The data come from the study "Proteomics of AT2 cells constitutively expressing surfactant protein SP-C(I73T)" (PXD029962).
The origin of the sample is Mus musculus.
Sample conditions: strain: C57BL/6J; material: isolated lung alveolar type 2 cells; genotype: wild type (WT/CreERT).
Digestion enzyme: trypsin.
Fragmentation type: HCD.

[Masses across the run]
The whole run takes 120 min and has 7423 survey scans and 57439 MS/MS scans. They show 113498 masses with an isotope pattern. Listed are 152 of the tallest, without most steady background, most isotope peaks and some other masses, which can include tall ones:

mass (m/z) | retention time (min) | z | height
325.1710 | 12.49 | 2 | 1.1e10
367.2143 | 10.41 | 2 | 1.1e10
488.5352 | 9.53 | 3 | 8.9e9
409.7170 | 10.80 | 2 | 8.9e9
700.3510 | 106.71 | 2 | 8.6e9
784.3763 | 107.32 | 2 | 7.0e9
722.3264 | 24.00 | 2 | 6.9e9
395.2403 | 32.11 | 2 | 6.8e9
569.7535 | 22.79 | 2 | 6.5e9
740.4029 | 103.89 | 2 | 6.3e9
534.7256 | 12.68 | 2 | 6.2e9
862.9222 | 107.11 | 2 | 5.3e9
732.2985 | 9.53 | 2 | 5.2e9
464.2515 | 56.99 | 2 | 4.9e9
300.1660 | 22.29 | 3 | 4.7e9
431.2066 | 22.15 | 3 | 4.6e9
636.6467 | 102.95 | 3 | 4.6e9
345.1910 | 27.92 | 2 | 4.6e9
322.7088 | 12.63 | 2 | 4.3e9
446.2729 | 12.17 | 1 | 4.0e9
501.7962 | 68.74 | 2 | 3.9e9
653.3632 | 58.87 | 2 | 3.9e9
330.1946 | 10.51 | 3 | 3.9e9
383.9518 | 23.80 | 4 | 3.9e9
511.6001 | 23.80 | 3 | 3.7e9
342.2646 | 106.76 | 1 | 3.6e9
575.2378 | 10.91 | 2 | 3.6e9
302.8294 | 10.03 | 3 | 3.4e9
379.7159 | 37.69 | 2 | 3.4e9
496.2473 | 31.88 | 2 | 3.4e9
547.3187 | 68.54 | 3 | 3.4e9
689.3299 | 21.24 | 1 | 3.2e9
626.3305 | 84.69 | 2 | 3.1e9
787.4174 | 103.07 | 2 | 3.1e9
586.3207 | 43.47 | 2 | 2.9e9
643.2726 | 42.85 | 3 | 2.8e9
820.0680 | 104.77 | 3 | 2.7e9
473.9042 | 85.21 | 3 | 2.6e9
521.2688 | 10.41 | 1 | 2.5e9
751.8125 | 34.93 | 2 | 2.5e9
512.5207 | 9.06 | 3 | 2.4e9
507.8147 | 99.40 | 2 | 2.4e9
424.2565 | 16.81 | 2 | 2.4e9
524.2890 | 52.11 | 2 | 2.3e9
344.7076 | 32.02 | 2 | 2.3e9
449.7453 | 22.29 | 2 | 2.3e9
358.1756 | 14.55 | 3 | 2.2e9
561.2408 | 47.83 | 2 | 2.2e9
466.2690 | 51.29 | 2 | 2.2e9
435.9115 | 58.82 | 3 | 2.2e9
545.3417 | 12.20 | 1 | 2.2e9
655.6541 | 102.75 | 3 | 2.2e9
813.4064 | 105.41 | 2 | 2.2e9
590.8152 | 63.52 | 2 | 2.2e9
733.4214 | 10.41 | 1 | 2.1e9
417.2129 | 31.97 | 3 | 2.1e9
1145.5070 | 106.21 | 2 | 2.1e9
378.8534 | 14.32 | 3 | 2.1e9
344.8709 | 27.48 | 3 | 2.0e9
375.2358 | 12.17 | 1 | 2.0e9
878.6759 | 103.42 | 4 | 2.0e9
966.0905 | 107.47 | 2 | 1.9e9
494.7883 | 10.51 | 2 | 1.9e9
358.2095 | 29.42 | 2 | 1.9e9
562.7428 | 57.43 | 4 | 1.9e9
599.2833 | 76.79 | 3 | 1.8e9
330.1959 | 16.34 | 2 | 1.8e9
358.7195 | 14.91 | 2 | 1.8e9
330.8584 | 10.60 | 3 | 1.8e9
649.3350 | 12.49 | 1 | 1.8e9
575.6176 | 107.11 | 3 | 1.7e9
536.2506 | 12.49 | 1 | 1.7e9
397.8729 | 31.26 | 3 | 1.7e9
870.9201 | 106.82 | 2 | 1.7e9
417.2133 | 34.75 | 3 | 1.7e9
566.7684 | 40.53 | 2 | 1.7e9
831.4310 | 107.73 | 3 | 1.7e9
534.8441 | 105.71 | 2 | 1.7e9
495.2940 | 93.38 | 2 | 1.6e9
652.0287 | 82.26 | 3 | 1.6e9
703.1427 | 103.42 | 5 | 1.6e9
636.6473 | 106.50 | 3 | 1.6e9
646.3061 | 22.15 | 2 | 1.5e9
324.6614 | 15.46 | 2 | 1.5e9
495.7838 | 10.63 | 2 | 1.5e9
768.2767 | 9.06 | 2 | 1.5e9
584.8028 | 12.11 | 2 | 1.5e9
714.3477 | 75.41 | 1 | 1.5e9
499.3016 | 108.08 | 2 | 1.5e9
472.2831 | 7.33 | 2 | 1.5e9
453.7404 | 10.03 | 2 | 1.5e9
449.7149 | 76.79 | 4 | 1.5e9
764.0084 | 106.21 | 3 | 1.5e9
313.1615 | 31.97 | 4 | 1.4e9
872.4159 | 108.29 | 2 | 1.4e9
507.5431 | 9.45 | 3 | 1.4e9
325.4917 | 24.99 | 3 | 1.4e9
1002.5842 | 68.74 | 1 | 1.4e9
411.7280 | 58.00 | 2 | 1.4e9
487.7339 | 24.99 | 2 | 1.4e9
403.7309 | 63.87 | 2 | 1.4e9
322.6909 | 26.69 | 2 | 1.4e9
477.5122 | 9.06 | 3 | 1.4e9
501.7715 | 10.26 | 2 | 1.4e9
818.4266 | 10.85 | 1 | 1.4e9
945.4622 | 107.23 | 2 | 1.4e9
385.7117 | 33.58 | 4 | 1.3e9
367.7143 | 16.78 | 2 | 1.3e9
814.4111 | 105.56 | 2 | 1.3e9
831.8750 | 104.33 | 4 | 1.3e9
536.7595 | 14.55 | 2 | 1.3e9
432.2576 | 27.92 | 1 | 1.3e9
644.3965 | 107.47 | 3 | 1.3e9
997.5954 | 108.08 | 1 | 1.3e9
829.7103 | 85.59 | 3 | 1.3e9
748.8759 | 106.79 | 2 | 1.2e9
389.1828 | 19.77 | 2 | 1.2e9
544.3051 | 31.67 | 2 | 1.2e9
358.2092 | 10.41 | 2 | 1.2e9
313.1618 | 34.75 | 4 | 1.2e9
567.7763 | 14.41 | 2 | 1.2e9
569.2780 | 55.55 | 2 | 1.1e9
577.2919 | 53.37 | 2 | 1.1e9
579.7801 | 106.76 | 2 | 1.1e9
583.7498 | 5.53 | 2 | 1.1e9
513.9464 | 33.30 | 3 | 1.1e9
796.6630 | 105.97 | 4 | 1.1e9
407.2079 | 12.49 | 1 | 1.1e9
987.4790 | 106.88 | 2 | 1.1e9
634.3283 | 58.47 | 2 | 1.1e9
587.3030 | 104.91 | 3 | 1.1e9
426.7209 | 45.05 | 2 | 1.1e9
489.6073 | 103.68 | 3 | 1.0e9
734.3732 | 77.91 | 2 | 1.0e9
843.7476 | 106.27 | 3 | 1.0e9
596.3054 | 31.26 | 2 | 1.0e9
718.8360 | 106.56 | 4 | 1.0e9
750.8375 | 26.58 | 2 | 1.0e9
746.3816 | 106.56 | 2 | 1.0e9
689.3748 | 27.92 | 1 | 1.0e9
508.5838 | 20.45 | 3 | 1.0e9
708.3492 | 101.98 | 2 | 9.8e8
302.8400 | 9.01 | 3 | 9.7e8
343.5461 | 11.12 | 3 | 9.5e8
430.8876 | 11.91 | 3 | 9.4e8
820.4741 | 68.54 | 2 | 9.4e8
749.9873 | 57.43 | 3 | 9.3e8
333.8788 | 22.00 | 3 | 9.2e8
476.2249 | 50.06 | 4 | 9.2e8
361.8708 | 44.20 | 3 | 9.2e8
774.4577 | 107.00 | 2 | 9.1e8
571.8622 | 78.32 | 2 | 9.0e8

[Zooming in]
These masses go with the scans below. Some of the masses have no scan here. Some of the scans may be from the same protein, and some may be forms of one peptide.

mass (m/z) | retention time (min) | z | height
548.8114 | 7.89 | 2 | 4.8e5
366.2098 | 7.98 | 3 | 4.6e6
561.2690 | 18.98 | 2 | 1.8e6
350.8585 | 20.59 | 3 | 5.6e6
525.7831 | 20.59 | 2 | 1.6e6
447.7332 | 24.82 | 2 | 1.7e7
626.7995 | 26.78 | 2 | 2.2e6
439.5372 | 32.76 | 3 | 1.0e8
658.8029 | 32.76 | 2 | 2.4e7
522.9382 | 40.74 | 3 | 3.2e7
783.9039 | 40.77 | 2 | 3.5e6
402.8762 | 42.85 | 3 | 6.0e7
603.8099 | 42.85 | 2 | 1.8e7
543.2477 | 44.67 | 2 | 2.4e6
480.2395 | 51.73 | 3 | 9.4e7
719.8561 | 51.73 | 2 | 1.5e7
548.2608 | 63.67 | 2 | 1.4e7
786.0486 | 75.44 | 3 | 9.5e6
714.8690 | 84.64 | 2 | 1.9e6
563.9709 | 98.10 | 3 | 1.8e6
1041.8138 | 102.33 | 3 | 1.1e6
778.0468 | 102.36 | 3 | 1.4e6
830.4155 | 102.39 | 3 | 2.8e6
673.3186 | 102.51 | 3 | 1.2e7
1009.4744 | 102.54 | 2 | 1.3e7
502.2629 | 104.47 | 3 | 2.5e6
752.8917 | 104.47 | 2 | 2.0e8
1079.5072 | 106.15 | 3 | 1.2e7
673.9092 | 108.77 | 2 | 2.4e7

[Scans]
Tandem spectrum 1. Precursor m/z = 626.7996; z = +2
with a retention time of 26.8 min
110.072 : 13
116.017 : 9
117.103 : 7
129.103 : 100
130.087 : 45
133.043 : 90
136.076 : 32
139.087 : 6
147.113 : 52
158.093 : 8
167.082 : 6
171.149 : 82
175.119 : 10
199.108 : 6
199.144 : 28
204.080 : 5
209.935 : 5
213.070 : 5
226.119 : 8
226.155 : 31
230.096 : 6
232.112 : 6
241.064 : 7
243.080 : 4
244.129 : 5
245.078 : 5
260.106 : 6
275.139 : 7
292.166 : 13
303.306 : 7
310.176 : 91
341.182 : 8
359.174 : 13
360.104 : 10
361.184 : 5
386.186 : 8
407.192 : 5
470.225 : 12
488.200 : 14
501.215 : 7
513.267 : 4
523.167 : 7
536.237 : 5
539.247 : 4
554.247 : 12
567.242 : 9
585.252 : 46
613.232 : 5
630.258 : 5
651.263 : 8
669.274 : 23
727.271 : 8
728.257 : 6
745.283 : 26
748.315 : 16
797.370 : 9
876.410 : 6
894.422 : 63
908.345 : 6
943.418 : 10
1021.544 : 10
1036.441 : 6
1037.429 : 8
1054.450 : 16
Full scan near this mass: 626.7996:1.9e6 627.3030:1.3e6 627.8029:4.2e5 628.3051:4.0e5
What each peak is: 147.113: y1 | 310.176: y2 | 554.247: y4 | 669.274: y5 | 797.370: y6 | 894.422: y7 | 1054.450: y8 | 199.144: b2 | 359.174: b3 | 943.418: b8 | 129.103: y1-H2O | 130.087: y1-NH3 | 292.166: y2-H2O | 407.192: y3-H2O | 536.237: y4-H2O | 651.263: y5-H2O | 876.410: y7-H2O | 1036.441: y8-H2O | 1037.429: y8-NH3 | 171.149: a2 | 226.155: internal-PK | 232.112: internal-VC[Carbamidomethyl]-CO | 244.129: internal-KD | 245.078: internal-DE | 260.106: internal-VC[Carbamidomethyl] | 341.182: internal-PKD | 360.104: internal-DED | 386.186: internal-C[Carbamidomethyl]PK | 470.225: internal-PKDE | 488.200: internal-KDED | 501.215: internal-C[Carbamidomethyl]PKD | 523.167: internal-DEDY | 585.252: internal-PKDED | 748.315: internal-PKDEDY | 133.043: Imm-C(cam) | 136.076: Imm-Y
Assignment: VVC[Carbamidomethyl]PKDEDYK (confident, 99%)

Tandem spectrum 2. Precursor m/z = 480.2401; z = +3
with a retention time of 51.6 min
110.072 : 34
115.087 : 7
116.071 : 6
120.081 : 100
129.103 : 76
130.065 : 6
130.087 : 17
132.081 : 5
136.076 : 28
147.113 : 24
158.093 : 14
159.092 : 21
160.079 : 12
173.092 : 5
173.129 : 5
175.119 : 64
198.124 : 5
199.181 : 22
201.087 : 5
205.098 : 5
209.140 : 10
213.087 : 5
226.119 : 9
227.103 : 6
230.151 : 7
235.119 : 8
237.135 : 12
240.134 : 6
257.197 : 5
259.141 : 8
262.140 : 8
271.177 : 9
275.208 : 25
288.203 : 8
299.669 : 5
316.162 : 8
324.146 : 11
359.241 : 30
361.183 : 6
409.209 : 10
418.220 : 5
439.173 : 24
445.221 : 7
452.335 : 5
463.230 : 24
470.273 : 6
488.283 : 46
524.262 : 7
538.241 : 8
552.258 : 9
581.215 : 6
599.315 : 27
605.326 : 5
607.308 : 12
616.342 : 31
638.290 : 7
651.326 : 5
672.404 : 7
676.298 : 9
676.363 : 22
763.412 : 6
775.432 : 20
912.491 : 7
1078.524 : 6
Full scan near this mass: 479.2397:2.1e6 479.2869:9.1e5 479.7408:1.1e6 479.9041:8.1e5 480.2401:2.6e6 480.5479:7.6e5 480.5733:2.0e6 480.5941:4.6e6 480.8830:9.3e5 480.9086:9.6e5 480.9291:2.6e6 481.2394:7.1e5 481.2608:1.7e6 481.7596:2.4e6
What each peak is: 175.119: y1 | 288.203: y2 | 359.241: y3 | 488.283: y4 | 616.342: y5 | 763.412: y6 | 1078.524: y9 | 676.298: b6 | 158.093: y1-NH3 | 271.177: y2-NH3 | 470.273: y4-H2O | 599.315: y5-NH3 | 299.669: y5-H2O 2+ | 120.081: Imm-F
Assignment: MTKEDAFQEAIR (confident, 99%)

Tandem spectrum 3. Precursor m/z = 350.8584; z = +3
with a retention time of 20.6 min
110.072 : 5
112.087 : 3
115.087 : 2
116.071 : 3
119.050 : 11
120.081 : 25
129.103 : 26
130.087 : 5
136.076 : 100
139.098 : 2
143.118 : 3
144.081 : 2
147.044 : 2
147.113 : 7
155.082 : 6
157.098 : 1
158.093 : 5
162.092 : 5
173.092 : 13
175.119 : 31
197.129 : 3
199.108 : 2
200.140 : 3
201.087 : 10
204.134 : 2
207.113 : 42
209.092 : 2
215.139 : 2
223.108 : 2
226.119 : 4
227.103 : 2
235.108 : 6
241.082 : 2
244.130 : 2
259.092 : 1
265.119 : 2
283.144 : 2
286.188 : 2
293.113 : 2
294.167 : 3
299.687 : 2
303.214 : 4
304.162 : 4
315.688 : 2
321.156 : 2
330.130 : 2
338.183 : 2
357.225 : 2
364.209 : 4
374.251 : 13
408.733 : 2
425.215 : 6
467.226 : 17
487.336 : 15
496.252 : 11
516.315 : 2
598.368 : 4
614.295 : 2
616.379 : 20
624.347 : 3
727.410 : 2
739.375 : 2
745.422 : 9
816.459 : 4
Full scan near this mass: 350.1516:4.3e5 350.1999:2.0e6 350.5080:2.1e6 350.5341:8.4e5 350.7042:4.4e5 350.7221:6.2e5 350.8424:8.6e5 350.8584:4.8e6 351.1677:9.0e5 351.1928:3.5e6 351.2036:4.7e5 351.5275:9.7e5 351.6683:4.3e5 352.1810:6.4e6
What each peak is: 175.119: y1 | 303.214: y2 | 374.251: y3 | 487.336: y4 | 616.379: y5 | 745.422: y6 | 816.459: y7 | 408.733: y7 2+ | 235.108: b2 | 158.093: y1-NH3 | 286.188: y2-NH3 | 357.225: y3-NH3 | 598.368: y5-H2O | 299.687: y5-H2O 2+ | 727.410: y6-H2O | 364.209: y6-H2O 2+ | 207.113: a2 | 173.092: internal-AE-CO | 200.140: internal-AK | 201.087: internal-AE | 241.082: internal-EE-H2O | 259.092: internal-EE | 330.130: internal-AEE | 112.087: Imm-R-NH3 | 136.076: Imm-Y
Assignment: AYAEELAKR (confident, 99%)

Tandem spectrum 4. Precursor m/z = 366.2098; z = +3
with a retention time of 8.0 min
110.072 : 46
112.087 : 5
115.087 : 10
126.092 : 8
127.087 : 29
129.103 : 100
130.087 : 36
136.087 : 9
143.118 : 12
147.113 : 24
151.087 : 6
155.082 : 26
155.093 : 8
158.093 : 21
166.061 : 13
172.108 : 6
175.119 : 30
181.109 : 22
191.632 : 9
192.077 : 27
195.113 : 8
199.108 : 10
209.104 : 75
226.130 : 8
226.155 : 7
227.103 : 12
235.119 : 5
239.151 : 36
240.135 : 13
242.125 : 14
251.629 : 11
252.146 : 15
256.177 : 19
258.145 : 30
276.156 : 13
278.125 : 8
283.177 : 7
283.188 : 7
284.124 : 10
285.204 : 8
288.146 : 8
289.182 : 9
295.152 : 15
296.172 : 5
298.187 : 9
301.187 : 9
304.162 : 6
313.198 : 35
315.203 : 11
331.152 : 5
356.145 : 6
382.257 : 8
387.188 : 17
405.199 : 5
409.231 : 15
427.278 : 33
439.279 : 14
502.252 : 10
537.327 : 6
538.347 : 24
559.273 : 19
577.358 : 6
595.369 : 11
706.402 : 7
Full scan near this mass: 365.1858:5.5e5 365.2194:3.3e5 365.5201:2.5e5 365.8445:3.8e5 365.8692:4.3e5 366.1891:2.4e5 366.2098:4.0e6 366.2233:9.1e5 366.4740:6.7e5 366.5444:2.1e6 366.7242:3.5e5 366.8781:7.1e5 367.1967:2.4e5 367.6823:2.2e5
What each peak is: 147.113: y1 | 276.156: y2 | 405.199: y3 | 502.252: y4 | 251.629: y4 2+ | 559.273: y5 | 256.177: b2 | 313.198: b3 | 538.347: b5 | 595.369: b6 | 298.187: b6 2+ | 129.103: y1-H2O | 130.087: y1-NH3 | 258.145: y2-H2O | 387.188: y3-H2O | 239.151: b2-NH3 | 296.172: b3-NH3 | 577.358: b6-H2O | 289.182: b6-H2O 2+ | 285.204: a3 | 283.177: internal-GPK | 284.124: internal-GPE | 356.145: internal-PEE | 439.279: internal-RGPK | 112.087: Imm-R-NH3
Assignment: VRGPKGPEEK (confident, 99%)

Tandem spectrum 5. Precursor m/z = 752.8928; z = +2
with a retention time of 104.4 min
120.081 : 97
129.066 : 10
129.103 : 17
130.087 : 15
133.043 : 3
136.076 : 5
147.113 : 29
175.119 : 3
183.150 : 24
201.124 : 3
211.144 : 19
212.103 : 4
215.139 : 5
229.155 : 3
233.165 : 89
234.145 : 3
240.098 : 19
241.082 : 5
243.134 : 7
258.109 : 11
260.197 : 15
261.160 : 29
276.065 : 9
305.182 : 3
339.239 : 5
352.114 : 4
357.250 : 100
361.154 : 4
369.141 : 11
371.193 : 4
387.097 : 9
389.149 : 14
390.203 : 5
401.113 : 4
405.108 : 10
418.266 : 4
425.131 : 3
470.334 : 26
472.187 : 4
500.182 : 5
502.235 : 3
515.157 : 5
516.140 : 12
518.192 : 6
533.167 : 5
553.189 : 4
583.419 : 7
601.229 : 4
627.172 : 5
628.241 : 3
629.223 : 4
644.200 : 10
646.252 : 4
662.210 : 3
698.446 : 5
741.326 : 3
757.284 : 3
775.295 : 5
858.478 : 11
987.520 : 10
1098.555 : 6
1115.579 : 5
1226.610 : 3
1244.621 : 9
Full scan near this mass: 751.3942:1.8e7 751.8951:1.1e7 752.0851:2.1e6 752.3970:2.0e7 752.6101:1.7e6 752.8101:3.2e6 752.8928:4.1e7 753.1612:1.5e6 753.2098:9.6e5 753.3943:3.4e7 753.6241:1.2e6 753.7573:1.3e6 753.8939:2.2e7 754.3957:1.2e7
What each peak is: 147.113: y1 | 260.197: y2 | 357.250: y3 | 470.334: y4 | 583.419: y5 | 698.446: y6 | 858.478: y7 | 987.520: y8 | 1115.579: y9 | 1244.621: y10 | 261.160: b2 | 390.203: b3 | 129.103: y1-H2O | 130.087: y1-NH3 | 339.239: y3-H2O | 1098.555: y9-NH3 | 1226.610: y10-H2O | 233.165: a2 | 183.150: internal-LP-CO | 211.144: internal-LP | 215.139: internal-LE-CO | 240.098: internal-EQ-H2O | 243.134: internal-LE | 258.109: internal-EQ | 276.065: internal-C[Carbamidomethyl]D | 371.193: internal-LEQ | 387.097: internal-EC[Carbamidomethyl]D-H2O | 389.149: internal-C[Carbamidomethyl]DI | 405.108: internal-EC[Carbamidomethyl]D | 502.235: internal-C[Carbamidomethyl]DIL | 518.192: internal-EC[Carbamidomethyl]DI | 533.167: internal-QEC[Carbamidomethyl]D | 120.081: Imm-F | 133.043: Imm-C(cam)
Assignment: FLEQEC[Carbamidomethyl]DILPLK (confident, 99%)

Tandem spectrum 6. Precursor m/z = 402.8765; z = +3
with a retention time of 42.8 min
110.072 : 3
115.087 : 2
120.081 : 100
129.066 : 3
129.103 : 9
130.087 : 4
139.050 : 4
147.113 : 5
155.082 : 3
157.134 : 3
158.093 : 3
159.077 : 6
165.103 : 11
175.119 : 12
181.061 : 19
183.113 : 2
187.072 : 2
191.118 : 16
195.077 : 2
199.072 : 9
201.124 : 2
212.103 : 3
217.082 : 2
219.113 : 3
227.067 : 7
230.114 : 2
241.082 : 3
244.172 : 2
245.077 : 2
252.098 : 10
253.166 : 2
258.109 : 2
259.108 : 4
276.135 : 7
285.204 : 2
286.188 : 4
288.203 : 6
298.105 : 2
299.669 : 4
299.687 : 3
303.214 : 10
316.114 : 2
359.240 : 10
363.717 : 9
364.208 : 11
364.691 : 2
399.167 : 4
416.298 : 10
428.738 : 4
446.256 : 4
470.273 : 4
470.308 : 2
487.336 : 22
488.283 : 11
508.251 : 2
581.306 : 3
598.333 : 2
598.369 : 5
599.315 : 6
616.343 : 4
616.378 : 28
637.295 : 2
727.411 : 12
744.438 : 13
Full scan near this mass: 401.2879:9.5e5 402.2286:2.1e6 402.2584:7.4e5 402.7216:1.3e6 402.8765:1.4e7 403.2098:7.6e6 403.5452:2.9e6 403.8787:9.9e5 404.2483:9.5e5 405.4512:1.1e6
What each peak is: 147.113: y1 | 303.214: y2 | 416.298: y3 | 487.336: y4 | 244.172: y4 2+ | 616.378: y5 | 744.438: y6 | 446.256: y7 2+ | 245.077: b2 | 316.114: b3 | 129.103: y1-H2O | 130.087: y1-NH3 | 285.204: y2-H2O | 286.188: y2-NH3 | 470.308: y4-NH3 | 598.369: y5-H2O | 299.687: y5-H2O 2+ | 727.411: y6-NH3 | 363.717: y6-H2O 2+ | 364.208: y6-NH3 2+ | 227.067: b2-H2O | 298.105: b3-H2O | 217.082: a2 | 159.077: internal-DA-CO | 187.072: internal-DA | 191.118: internal-AF-CO | 219.113: internal-AF | 230.114: internal-QE-CO | 258.109: internal-QE | 276.135: internal-FQ | 470.273: internal-EAIR | 120.081: Imm-F
Assignment: EDAFQEAIRK (confident, 99%)

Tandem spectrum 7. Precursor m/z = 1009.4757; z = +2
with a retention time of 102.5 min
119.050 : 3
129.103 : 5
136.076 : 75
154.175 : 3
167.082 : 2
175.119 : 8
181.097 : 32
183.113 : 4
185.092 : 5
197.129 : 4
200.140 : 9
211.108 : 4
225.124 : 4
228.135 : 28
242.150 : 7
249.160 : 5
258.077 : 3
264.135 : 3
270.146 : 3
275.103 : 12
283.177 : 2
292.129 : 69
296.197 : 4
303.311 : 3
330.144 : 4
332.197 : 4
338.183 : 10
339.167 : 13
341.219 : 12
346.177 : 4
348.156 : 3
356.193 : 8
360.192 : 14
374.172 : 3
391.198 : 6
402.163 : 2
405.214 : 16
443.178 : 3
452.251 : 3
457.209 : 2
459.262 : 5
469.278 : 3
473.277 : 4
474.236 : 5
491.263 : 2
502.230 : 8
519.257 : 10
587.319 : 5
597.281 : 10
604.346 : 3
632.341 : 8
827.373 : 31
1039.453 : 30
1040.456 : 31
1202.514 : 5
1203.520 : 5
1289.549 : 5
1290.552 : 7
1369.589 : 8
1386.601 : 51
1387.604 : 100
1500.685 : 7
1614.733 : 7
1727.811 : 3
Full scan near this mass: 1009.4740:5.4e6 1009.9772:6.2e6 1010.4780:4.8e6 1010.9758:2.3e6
What each peak is: 175.119: y1 | 338.183: y2 | 597.281: y4 | 827.373: y6 | 1039.453: y8 | 1202.514: y9 | 1289.549: y10 | 1386.601: y11 | 292.129: b2 | 405.214: b3 | 519.257: b4 | 632.341: b5 | 275.103: b2-NH3 | 502.230: b4-NH3 | 264.135: a2 | 491.263: a4 | 604.346: a5 | 167.082: internal-PS-H2O | 185.092: internal-PS | 200.140: internal-LN-CO | 228.135: internal-LN | 242.150: internal-QL | 330.144: internal-PSY-H2O | 341.219: internal-LNL | 348.156: internal-PSY | 356.193: internal-QLN | 443.178: internal-PDTE | 469.278: internal-QLNL | 136.076: Imm-Y | 1040.456: y8 M+1 | 1203.520: y9 M+1 | 1290.552: y10 M+1
Assignment: YQLNLPSYPDTEC[Carbamidomethyl]VYR (confident, 99%)

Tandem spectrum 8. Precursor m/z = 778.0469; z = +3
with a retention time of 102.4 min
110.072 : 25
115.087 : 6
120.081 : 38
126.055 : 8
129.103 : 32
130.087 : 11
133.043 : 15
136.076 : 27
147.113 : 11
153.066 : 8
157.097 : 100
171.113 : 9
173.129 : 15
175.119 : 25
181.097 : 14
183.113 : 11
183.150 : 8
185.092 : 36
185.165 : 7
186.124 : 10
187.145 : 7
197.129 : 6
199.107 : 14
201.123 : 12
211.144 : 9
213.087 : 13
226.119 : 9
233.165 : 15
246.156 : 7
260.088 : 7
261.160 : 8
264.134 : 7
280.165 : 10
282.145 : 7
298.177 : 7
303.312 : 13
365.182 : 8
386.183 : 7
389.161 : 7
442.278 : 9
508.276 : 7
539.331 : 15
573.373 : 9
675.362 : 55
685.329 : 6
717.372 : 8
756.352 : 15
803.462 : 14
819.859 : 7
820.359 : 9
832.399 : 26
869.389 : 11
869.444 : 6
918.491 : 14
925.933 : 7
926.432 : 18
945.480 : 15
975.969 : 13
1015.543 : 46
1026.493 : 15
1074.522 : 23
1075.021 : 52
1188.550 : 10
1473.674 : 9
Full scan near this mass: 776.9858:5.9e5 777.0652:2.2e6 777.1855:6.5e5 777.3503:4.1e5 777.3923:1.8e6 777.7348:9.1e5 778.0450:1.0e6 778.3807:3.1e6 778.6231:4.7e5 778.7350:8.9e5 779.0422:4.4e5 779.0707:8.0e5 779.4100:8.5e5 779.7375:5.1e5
What each peak is: 175.119: y1 | 246.156: y2 | 675.362: y6 | 869.389: y8 | 819.859: y16 2+ | 925.933: y18 2+ | 1074.522: y21 2+ | 185.092: b2 | 282.145: b3 | 389.161: y3-NH3 | 264.134: b3-H2O | 365.182: b4-H2O | 157.097: a2 | 280.165: internal-PTV-H2O | 298.177: internal-PTV | 133.043: Imm-C(cam) | 820.359: y16 2+ M+1 | 1075.021: y21 2+ M+1
Assignment: SPPTVLVIC[Carbamidomethyl]GPGNNGGDGLVC[Carbamidomethyl]AR plus a sodium ion in place of a proton (+21.982 Da), site not determined (possible, 40%); else something unlisted (possible, 60%)

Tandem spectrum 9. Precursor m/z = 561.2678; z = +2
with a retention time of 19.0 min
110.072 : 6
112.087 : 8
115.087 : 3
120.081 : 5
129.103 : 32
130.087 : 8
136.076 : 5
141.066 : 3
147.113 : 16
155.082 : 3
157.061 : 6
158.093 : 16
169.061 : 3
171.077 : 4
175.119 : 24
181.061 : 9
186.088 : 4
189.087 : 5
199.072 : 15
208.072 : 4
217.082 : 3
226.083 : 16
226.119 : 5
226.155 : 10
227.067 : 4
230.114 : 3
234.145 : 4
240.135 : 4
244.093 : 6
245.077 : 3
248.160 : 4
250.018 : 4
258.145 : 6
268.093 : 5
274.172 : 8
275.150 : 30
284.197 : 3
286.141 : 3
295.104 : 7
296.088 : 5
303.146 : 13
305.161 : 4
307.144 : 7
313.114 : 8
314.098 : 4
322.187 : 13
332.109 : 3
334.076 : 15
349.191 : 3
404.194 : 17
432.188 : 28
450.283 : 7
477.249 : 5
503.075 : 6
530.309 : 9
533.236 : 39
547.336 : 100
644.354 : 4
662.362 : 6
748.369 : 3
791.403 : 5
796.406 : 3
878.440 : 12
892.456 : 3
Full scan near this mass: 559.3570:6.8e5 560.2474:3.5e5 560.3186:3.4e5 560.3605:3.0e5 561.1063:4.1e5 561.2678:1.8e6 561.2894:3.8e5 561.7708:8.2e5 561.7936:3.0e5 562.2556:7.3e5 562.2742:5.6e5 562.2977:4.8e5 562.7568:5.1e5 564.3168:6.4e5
What each peak is: 147.113: y1 | 307.144: y2 | 477.249: y4 | 748.369: y7 | 186.088: b2 | 129.103: y1-H2O | 130.087: y1-NH3 | 169.061: b2-NH3 | 158.093: a2
Assignment: NASTAAEGLC[Carbamidomethyl]K (probable, 90%)

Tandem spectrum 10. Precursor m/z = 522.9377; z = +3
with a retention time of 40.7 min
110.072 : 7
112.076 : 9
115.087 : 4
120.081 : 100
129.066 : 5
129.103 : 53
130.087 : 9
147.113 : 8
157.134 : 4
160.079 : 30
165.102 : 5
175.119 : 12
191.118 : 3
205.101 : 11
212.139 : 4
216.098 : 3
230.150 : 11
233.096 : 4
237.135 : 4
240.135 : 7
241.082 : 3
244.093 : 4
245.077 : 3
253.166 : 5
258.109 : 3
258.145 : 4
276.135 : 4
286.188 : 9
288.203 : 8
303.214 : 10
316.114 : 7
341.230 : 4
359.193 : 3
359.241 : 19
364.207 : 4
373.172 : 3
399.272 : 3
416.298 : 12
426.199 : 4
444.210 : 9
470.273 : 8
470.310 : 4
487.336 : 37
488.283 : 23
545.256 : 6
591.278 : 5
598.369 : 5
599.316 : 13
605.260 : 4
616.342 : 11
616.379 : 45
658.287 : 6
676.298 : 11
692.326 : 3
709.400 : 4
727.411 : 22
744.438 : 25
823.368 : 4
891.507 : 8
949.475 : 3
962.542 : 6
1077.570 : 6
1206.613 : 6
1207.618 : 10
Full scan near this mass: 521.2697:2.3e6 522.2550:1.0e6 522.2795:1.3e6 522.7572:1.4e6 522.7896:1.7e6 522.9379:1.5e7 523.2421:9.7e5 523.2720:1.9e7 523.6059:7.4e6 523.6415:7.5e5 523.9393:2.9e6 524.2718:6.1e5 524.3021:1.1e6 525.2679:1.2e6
Against scan 2, the neutral mass is about 128.09 Da heavier. Recurring here: scan 2's b6. Moved by the same mass: that scan's y1 to 303.214 (y2 here), y2 to 416.298 (y3 here), y3 to 487.336 (y4 here), y4 to 616.379 (y5 here), y5 to 744.438 (y6 here).
What each peak is: 147.113: y1 | 303.214: y2 | 416.298: y3 | 487.336: y4 | 616.379: y5 | 744.438: y6 | 891.507: y7 | 962.542: y8 | 1077.570: y9 | 1206.613: y10 | 233.096: b2 | 605.260: b5 | 676.298: b6 | 823.368: b7 | 129.103: y1-H2O | 130.087: y1-NH3 | 286.188: y2-NH3 | 399.272: y3-NH3 | 470.310: y4-NH3 | 598.369: y5-H2O | 727.411: y6-NH3 | 364.207: y6-NH3 2+ | 658.287: b6-H2O | 205.101: a2 | 212.139: internal-TK-H2O | 230.150: internal-TK | 240.135: internal-KE-H2O | 245.077: internal-ED | 258.109: internal-QE | 258.145: internal-KE | 276.135: internal-FQ | 316.114: internal-EDA | 341.230: internal-AIR | 359.193: internal-TKE | 373.172: internal-KED | 444.210: internal-KEDA | 470.273: internal-EAIR | 120.081: Imm-F
Assignment: MTKEDAFQEAIRK (confident, 99%)

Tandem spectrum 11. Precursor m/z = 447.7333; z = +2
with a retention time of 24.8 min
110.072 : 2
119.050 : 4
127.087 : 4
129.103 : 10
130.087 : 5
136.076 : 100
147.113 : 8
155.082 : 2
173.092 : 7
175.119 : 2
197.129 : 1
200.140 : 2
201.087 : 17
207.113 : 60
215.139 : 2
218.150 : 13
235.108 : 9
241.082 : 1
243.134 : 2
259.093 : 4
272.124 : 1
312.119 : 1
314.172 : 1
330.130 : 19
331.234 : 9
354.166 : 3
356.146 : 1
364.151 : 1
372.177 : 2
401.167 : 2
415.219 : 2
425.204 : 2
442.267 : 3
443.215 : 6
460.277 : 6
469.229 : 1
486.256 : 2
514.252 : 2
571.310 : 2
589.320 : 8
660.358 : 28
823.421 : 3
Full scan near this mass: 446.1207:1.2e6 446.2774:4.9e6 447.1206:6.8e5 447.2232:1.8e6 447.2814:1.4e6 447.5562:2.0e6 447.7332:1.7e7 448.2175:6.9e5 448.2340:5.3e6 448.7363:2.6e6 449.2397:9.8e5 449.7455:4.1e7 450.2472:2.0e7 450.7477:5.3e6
Relative to scan 3, this peptide measures about 156.10 Da lighter. The peaks in common include that scan's b2. Shifted by that mass: that scan's y2 to 147.113 (y1 here), y3 to 218.150 (y2 here), y4 to 331.234 (y3 here), y5 to 460.277 (y4 here), y6 to 589.320 (y5 here).
What each peak is: 147.113: y1 | 218.150: y2 | 331.234: y3 | 460.277: y4 | 589.320: y5 | 660.358: y6 | 823.421: y7 | 235.108: b2 | 129.103: y1-H2O | 130.087: y1-NH3 | 200.140: y2-H2O | 442.267: y4-H2O | 571.310: y5-H2O | 207.113: a2 | 173.092: internal-AE-CO | 201.087: internal-AE | 215.139: internal-EL-CO | 241.082: internal-EE-H2O | 243.134: internal-EL | 259.093: internal-EE | 312.119: internal-AEE-H2O | 314.172: internal-ELA | 330.130: internal-AEE | 354.166: internal-EEL-H2O | 364.151: internal-YAE | 372.177: internal-EEL | 443.215: internal-AEEL | 136.076: Imm-Y
Assignment: AYAEELAK (confident, 99%)

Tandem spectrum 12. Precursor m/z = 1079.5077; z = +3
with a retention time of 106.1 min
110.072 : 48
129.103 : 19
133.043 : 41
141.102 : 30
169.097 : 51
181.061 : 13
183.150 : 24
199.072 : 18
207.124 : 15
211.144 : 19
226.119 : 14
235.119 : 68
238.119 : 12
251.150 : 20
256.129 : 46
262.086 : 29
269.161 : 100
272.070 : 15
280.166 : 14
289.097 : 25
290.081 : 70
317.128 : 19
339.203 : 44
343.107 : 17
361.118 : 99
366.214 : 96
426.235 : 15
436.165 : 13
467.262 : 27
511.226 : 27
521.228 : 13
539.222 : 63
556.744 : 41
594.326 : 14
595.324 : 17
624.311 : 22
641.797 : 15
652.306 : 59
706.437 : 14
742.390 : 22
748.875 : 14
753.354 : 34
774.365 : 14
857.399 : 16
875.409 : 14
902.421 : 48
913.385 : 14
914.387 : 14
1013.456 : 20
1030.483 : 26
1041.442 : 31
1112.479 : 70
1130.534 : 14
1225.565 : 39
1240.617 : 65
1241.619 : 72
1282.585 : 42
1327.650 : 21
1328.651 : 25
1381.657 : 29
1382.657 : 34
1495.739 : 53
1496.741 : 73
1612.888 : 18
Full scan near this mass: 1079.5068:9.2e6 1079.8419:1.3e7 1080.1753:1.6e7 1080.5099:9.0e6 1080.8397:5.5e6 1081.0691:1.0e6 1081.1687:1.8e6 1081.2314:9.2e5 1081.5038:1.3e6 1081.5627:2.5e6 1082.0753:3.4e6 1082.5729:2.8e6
What each peak is: 269.161: y2 | 366.214: y3 | 467.262: y4 | 595.324: y5 | 742.390: y6 | 902.421: y7 | 1030.483: y8 | 1240.617: y10 | 1327.650: y11 | 1495.739: y13 | 539.222: b5 | 652.306: b6 | 753.354: b7 | 913.385: b8 | 1041.442: b9 | 521.228: b9 2+ | 1112.479: b10 | 556.744: b10 2+ | 1225.565: b11 | 1282.585: b12 | 641.797: b12 2+ | 1381.657: b13 | 251.150: y2-H2O | 1013.456: y8-NH3 | 199.072: b2-NH3 | 511.226: a5 | 624.311: a6 | 141.102: internal-AP-CO | 169.097: internal-AP | 183.150: internal-PL-CO | 207.124: internal-PH-CO | 211.144: internal-PL | 235.119: internal-PH | 238.119: internal-PAS-H2O | 256.129: internal-PAS | 262.086: internal-TC[Carbamidomethyl] | 272.070: internal-C[Carbamidomethyl]E-H2O | 289.097: internal-C[Carbamidomethyl]Q | 290.081: internal-C[Carbamidomethyl]E | 317.128: internal-GVC[Carbamidomethyl] | 339.203: internal-PLQ | 343.107: internal-C[Carbamidomethyl]EA-H2O | 361.118: internal-C[Carbamidomethyl]EA | 426.235: internal-SPLQ | 436.165: internal-QC[Carbamidomethyl]F | 594.326: internal-PASPLQ | 774.365: internal-PLQC[Carbamidomethyl]FQ | 110.072: Imm-H | 133.043: Imm-C(cam) | 914.387: b8 M+1 | 1241.619: y10 M+1 | 1328.651: y11 M+1 | 1382.657: b13 M+1 | 1496.741: y13 M+1
Assignment: SQDAHITC[Carbamidomethyl]QALGVC[Carbamidomethyl]EAPASPLQC[Carbamidomethyl]FQTPHL (confident, 99%)

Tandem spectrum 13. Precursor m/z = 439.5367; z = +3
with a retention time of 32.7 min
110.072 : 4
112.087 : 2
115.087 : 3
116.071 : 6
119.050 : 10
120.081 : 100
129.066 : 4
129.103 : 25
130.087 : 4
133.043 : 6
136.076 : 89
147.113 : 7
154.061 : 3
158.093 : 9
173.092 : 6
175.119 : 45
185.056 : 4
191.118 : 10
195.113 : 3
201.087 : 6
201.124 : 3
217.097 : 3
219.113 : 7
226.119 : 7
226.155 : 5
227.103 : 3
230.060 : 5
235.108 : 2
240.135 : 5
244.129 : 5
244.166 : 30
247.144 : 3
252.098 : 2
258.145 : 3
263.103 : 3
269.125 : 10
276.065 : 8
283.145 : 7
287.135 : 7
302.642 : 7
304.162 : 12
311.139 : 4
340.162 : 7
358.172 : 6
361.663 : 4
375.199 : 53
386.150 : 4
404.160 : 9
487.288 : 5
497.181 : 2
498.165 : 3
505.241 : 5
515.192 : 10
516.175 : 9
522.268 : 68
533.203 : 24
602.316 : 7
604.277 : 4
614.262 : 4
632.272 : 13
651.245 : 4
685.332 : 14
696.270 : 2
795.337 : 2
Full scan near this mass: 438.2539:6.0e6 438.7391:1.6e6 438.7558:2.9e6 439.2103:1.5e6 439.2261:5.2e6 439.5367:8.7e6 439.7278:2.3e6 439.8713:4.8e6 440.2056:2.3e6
What each peak is: 175.119: y1 | 304.162: y2 | 375.199: y3 | 522.268: y4 | 685.332: y5 | 276.065: b2 | 404.160: b3 | 533.203: b4 | 632.272: b5 | 795.337: b6 | 158.093: y1-NH3 | 287.135: y2-NH3 | 358.172: y3-NH3 | 505.241: y4-NH3 | 386.150: b3-H2O | 515.192: b4-H2O | 516.175: b4-NH3 | 614.262: b5-H2O | 133.043: a1 | 604.277: a5 | 173.092: internal-AE-CO | 191.118: internal-FA-CO | 201.087: internal-AE | 219.113: internal-FA | 240.135: internal-KE-H2O | 244.129: internal-DK | 258.145: internal-KE | 283.145: internal-YF-CO | 311.139: internal-YF | 112.087: Imm-R-NH3 | 120.081: Imm-F | 136.076: Imm-Y
Assignment: C[Carbamidomethyl]DKEVYFAER (confident, 99%)

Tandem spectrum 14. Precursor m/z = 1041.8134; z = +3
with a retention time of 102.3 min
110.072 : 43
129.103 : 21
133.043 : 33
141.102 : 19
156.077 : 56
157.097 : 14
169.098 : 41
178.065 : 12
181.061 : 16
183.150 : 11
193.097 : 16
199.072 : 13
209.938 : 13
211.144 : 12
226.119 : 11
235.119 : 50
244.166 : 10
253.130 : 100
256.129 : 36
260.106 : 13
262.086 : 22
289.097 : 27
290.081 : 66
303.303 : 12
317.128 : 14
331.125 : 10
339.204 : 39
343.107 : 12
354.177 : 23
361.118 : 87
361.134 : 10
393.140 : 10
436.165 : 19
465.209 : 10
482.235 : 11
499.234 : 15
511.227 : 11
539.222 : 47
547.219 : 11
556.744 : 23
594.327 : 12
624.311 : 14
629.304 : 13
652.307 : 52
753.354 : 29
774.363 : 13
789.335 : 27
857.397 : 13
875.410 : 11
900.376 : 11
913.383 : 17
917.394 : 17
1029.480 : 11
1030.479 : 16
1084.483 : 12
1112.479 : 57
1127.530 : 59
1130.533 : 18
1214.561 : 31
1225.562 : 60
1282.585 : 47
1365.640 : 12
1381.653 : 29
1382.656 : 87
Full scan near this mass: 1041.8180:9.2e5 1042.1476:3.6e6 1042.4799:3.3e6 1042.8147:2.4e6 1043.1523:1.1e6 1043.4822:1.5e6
Relative to scan 12, the neutral mass is about 113.08 Da lighter. Shared peaks include that scan's b6, b7, b8, b10, b10 2+, b11, b12 and b13. Shifted by that mass: scan 12's y2 to 156.077 (y1 here), y3 to 253.130 (y2 here), y4 to 354.177 (y3 here), y5 to 482.235 (y4 here), y6 to 629.304 (y5 here).
What each peak is: 156.077: y1 | 253.130: y2 | 354.177: y3 | 482.235: y4 | 629.304: y5 | 789.335: y6 | 917.394: y7 | 1030.479: y8 | 1127.530: y9 | 1214.561: y10 | 1382.656: y12 | 331.125: b3 | 539.222: b5 | 652.307: b6 | 753.354: b7 | 913.383: b8 | 1112.479: b10 | 556.744: b10 2+ | 1225.562: b11 | 1282.585: b12 | 1381.653: b13 | 235.119: y2-H2O | 465.209: y4-NH3 | 900.376: y7-NH3 | 199.072: b2-NH3 | 511.227: a5 | 624.311: a6 | 1084.483: a10 | 129.103: internal-GV-CO | 141.102: internal-AP-CO | 157.097: internal-GV | 169.098: internal-AP | 183.150: internal-PL-CO | 211.144: internal-PL | 256.129: internal-PAS | 260.106: internal-VC[Carbamidomethyl] | 262.086: internal-TC[Carbamidomethyl] | 289.097: internal-C[Carbamidomethyl]Q | 290.081: internal-C[Carbamidomethyl]E | 317.128: internal-GVC[Carbamidomethyl] | 339.204: internal-PLQ | 343.107: internal-C[Carbamidomethyl]EA-H2O | 361.118: internal-C[Carbamidomethyl]EA | 436.165: internal-QC[Carbamidomethyl]F | 499.234: internal-PLQC[Carbamidomethyl] | 594.327: internal-PASPLQ | 774.363: internal-PLQC[Carbamidomethyl]FQ | 110.072: Imm-H | 133.043: Imm-C(cam)
Assignment: SQDAHITC[Carbamidomethyl]QALGVC[Carbamidomethyl]EAPASPLQC[Carbamidomethyl]FQTPH (confident, 99%)

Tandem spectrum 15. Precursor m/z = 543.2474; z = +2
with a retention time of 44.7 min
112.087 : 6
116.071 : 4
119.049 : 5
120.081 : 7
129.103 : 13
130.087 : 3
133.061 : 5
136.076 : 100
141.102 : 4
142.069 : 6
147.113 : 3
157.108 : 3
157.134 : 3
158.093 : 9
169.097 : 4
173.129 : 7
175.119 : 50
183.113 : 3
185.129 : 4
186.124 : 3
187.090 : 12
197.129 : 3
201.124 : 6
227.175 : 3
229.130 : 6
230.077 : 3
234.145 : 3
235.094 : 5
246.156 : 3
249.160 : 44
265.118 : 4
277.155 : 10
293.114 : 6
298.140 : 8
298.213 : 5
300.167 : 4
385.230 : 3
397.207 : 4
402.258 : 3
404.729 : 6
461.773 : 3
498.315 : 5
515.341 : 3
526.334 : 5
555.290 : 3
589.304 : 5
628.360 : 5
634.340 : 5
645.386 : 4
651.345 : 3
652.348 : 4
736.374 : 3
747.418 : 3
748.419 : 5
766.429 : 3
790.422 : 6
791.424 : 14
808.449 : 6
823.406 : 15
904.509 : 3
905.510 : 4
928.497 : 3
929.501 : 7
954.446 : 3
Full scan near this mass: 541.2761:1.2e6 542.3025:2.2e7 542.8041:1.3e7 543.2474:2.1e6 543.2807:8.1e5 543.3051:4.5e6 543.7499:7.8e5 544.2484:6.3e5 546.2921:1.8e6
What each peak is: 175.119: y1 | 246.156: y2 | 589.304: y5 | 736.374: y6 | 823.406: y7 | 954.446: y8 | 157.108: y1-H2O | 158.093: y1-NH3 | 229.130: y2-NH3 | 235.094: a2 | 112.087: Imm-R-NH3 | 120.081: Imm-F
Assignment: MMSFTQNAR (confident, 99%)

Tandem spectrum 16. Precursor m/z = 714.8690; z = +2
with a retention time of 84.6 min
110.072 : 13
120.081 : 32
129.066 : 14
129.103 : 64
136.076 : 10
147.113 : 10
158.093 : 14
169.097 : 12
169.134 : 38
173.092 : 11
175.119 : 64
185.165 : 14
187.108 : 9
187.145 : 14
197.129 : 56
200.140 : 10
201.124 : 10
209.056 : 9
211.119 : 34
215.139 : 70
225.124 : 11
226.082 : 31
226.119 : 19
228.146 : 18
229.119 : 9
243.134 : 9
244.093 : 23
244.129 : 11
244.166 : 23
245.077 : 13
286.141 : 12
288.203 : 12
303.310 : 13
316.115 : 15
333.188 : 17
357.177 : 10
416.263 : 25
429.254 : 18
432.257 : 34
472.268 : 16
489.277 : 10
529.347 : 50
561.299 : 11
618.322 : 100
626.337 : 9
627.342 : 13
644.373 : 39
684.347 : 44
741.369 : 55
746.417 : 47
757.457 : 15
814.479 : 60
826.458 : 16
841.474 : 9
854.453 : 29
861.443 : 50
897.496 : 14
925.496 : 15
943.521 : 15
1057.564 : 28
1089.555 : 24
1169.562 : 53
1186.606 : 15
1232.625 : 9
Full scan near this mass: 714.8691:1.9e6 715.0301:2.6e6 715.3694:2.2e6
What each peak is: 175.119: y1 | 288.203: y2 | 416.263: y3 | 529.347: y4 | 644.373: y5 | 757.457: y6 | 814.479: y7 | 943.521: y8 | 472.268: y8 2+ | 1057.564: y9 | 1186.606: y10 | 243.134: b2 | 158.093: y1-NH3 | 627.342: y5-NH3 | 225.124: b2-H2O | 215.139: a2 | 286.141: internal-GLD | 357.177: internal-IEN
Assignment: EIENEGLDIQLR (probable, 90%)
Another precursor seems to contribute: ARPFPDGLAEDIDKGEVSAR/3 at m/z 715.03, with 228.146: b2 | 333.188: y3 | 432.257: y4 | 561.299: y5 | 618.322: y6 | 684.347: b6 | 741.369: b7 | 746.417: y7 | 854.453: b8 | 861.443: y8 | 925.496: b9 | 1089.555: y10 | 1169.562: b11

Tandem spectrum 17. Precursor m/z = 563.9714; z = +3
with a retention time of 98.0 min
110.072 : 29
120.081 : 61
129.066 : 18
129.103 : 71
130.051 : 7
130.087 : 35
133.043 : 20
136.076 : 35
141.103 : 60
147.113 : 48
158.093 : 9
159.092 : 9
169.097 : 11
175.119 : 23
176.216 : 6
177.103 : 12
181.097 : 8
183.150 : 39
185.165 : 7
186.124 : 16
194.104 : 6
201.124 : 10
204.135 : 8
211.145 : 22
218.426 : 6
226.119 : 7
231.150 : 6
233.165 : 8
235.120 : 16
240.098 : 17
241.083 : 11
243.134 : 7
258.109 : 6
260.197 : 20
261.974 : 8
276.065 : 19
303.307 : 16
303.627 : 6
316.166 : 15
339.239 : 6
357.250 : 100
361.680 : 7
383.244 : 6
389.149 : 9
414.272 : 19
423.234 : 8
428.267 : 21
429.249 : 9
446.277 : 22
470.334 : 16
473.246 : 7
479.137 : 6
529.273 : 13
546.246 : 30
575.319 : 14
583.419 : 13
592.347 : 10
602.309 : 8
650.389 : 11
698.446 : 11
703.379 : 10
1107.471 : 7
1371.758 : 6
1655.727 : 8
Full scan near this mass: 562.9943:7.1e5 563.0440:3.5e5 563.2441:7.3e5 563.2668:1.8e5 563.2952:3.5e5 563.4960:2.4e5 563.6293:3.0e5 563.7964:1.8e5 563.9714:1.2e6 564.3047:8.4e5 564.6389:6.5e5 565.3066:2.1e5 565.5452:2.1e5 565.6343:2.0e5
Against scan 5, the neutral mass is about 185.12 Da heavier. Shared peaks include scan 5's y1, y2, y3, y4, y5 and y6. Moved by the same mass: that scan's b2 to 446.277 (b3 here), b3 to 575.319 (b4 here).
What each peak is: 147.113: y1 | 260.197: y2 | 357.250: y3 | 470.334: y4 | 583.419: y5 | 698.446: y6 | 186.124: b1 | 446.277: b3 | 575.319: b4 | 703.379: b5 | 1107.471: b8 | 129.103: y1-H2O | 130.087: y1-NH3 | 339.239: y3-H2O | 316.166: b2-NH3 | 158.093: b2-H2O 2+ | 428.267: b3-H2O | 429.249: b3-NH3 | 389.149: internal-C[Carbamidomethyl]DI | 120.081: Imm-F | 133.043: Imm-C(cam)
Assignment: [Carbamidomethyl]-KFLEQEC[Carbamidomethyl]DILPLK (possible, 60%); else K[Carbamidomethyl]FLEQEC[Carbamidomethyl]DILPLK (unlikely, 30%)
The peaks do not settle the modification site.

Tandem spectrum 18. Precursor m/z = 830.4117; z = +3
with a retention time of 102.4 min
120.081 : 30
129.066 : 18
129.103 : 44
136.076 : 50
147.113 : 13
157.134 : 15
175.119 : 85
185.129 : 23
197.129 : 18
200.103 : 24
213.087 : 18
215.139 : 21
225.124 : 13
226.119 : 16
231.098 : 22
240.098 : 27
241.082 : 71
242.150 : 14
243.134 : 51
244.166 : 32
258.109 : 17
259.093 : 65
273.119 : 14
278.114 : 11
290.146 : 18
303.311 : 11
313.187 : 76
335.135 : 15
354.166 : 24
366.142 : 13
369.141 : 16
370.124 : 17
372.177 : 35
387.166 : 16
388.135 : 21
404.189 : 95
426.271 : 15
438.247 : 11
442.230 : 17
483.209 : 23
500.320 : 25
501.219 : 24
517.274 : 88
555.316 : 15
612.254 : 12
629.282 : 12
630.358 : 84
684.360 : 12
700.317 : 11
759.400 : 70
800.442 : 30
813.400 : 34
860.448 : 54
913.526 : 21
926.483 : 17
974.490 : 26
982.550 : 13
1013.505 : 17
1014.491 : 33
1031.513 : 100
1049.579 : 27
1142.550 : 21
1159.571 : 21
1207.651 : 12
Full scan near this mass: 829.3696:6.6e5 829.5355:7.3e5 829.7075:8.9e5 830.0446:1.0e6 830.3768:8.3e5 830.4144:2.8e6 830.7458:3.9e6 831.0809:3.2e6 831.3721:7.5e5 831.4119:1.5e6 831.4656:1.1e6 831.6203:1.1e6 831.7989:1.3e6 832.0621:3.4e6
What each peak is: 175.119: y1 | 259.093: b2 | 372.177: b3 | 501.219: b4 | 241.082: b2-H2O | 354.166: b3-H2O | 483.209: b4-H2O | 231.098: a2
Assignment: EEIEASNIDNVVLDEDRSGARR with an M+2 precursor (possible, 60%); else something unlisted (possible, 40%)

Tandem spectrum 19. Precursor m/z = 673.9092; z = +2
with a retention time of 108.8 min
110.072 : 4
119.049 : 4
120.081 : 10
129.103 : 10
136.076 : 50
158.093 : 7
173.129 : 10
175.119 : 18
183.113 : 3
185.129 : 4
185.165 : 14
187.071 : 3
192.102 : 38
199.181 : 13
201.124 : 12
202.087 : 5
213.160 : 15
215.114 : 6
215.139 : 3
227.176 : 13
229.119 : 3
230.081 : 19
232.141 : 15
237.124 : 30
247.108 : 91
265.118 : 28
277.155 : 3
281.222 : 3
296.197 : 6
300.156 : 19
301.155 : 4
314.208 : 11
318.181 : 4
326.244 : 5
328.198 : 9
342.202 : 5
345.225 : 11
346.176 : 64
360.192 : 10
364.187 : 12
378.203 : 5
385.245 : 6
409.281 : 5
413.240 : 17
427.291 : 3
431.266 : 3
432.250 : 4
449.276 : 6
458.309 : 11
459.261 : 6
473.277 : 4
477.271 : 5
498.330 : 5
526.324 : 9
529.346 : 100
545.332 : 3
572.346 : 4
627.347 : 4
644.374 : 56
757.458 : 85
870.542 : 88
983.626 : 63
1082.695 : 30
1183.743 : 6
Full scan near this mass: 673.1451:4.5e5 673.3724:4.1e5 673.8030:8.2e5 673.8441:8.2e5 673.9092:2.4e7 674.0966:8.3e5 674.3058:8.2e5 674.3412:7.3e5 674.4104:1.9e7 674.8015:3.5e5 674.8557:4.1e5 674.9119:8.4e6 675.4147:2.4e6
What each peak is: 175.119: y1 | 232.141: y2 | 345.225: y3 | 458.309: y4 | 529.346: y5 | 644.374: y6 | 757.458: y7 | 870.542: y8 | 983.626: y9 | 1082.695: y10 | 1183.743: y11 | 265.118: b2 | 364.187: b3 | 477.271: b4 | 158.093: y1-NH3 | 215.114: y2-NH3 | 328.198: y3-NH3 | 627.347: y6-NH3 | 247.108: b2-H2O | 346.176: b3-H2O | 459.261: b4-H2O | 572.346: b5-H2O | 237.124: a2 | 449.276: a4 | 173.129: internal-TV-CO | 183.113: internal-TV-H2O | 185.129: internal-AL | 185.165: internal-VL-CO | 187.071: internal-DA | 199.181: internal-LL-CO | 201.124: internal-TV | 213.160: internal-VL | 227.176: internal-LL | 229.119: internal-LD | 296.197: internal-TVL-H2O | 300.156: internal-LDA | 314.208: internal-TVL | 326.244: internal-VLL | 342.202: internal-LLD | 413.240: internal-LLDA | 427.291: internal-TVLL | 136.076: Imm-Y
Assignment: YTVLLLDALLGR (confident, 99%)

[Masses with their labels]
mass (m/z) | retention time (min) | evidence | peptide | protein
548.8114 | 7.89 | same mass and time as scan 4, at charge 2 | VRGPKGPEEK | Hnrnpu
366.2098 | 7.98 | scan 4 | VRGPKGPEEK | Hnrnpu
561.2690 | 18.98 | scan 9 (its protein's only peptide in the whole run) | NASTAAEGLC[Carbamidomethyl]K | Dnah7b (rests on one peptide)
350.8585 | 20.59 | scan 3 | AYAEELAKR | Hsd17b12
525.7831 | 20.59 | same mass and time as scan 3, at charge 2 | AYAEELAKR | Hsd17b12
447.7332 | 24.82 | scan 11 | AYAEELAK | Hsd17b12
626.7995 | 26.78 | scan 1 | VVC[Carbamidomethyl]PKDEDYK | Hnrnpu
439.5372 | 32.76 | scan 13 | C[Carbamidomethyl]DKEVYFAER | Crip1
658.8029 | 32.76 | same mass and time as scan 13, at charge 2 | C[Carbamidomethyl]DKEVYFAER | Crip1
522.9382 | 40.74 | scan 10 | MTKEDAFQEAIRK | Sftpb
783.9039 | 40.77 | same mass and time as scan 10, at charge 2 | MTKEDAFQEAIRK | Sftpb
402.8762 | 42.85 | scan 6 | EDAFQEAIRK | Sftpb
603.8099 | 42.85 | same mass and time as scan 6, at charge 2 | EDAFQEAIRK | Sftpb
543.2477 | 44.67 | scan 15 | MMSFTQNAR | Diaph2
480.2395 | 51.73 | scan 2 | MTKEDAFQEAIR | Sftpb
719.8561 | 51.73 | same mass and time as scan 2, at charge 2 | MTKEDAFQEAIR | Sftpb
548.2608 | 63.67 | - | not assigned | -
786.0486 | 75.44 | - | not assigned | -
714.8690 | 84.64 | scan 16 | EIENEGLDIQLR | Diaph2
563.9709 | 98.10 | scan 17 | [Carbamidomethyl]-KFLEQEC[Carbamidomethyl]DILPLK (site uncertain) | Sftpb
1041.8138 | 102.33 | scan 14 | SQDAHITC[Carbamidomethyl]QALGVC[Carbamidomethyl]EAPASPLQC[Carbamidomethyl]FQTPH | Sftpb
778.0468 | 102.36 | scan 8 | SPPTVLVIC[Carbamidomethyl]GPGNNGGDGLVC[Carbamidomethyl]AR with a sodium ion in place of a proton (+21.982 Da); the site is not settled (only a guess) | Naxe, if the peptide is right
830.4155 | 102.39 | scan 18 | EEIEASNIDNVVLDEDRSGARR with an M+2 precursor (uncertain) | Supt5h, if the peptide is right
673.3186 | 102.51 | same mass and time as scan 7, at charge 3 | YQLNLPSYPDTEC[Carbamidomethyl]VYR | Naxe
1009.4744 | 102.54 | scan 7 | YQLNLPSYPDTEC[Carbamidomethyl]VYR | Naxe
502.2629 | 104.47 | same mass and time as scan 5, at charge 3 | FLEQEC[Carbamidomethyl]DILPLK | Sftpb
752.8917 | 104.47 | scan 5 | FLEQEC[Carbamidomethyl]DILPLK | Sftpb
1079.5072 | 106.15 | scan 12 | SQDAHITC[Carbamidomethyl]QALGVC[Carbamidomethyl]EAPASPLQC[Carbamidomethyl]FQTPHL | Sftpb
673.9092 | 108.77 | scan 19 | YTVLLLDALLGR | Sftpb

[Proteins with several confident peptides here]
- Scans 1 and 4: 2 peptides of Heterogeneous nuclear ribonucleoprotein U (Hnrnpu, Q8VEK3). These scans cover residues 461-470 and 581-590 of its 800 residues.
- Scans 2, 5, 6, 10, 12, 14, 17 and 19: 8 peptides of Pulmonary surfactant-associated protein B (Sftpb, P50405). These scans cover residues 81-105, 244-255 and 349-377 of its 377 residues.
- Scans 3 and 11: 2 peptides of Very-long-chain 3-oxoacyl-CoA reductase (Hsd17b12, O70503). These scans cover residues 65-73 of its 312 residues.
- Scans 15 and 16: 2 peptides of Protein diaphanous homolog 2 (Diaph2, O70566). These scans cover residues 366-377 and 944-952 of its 1098 residues.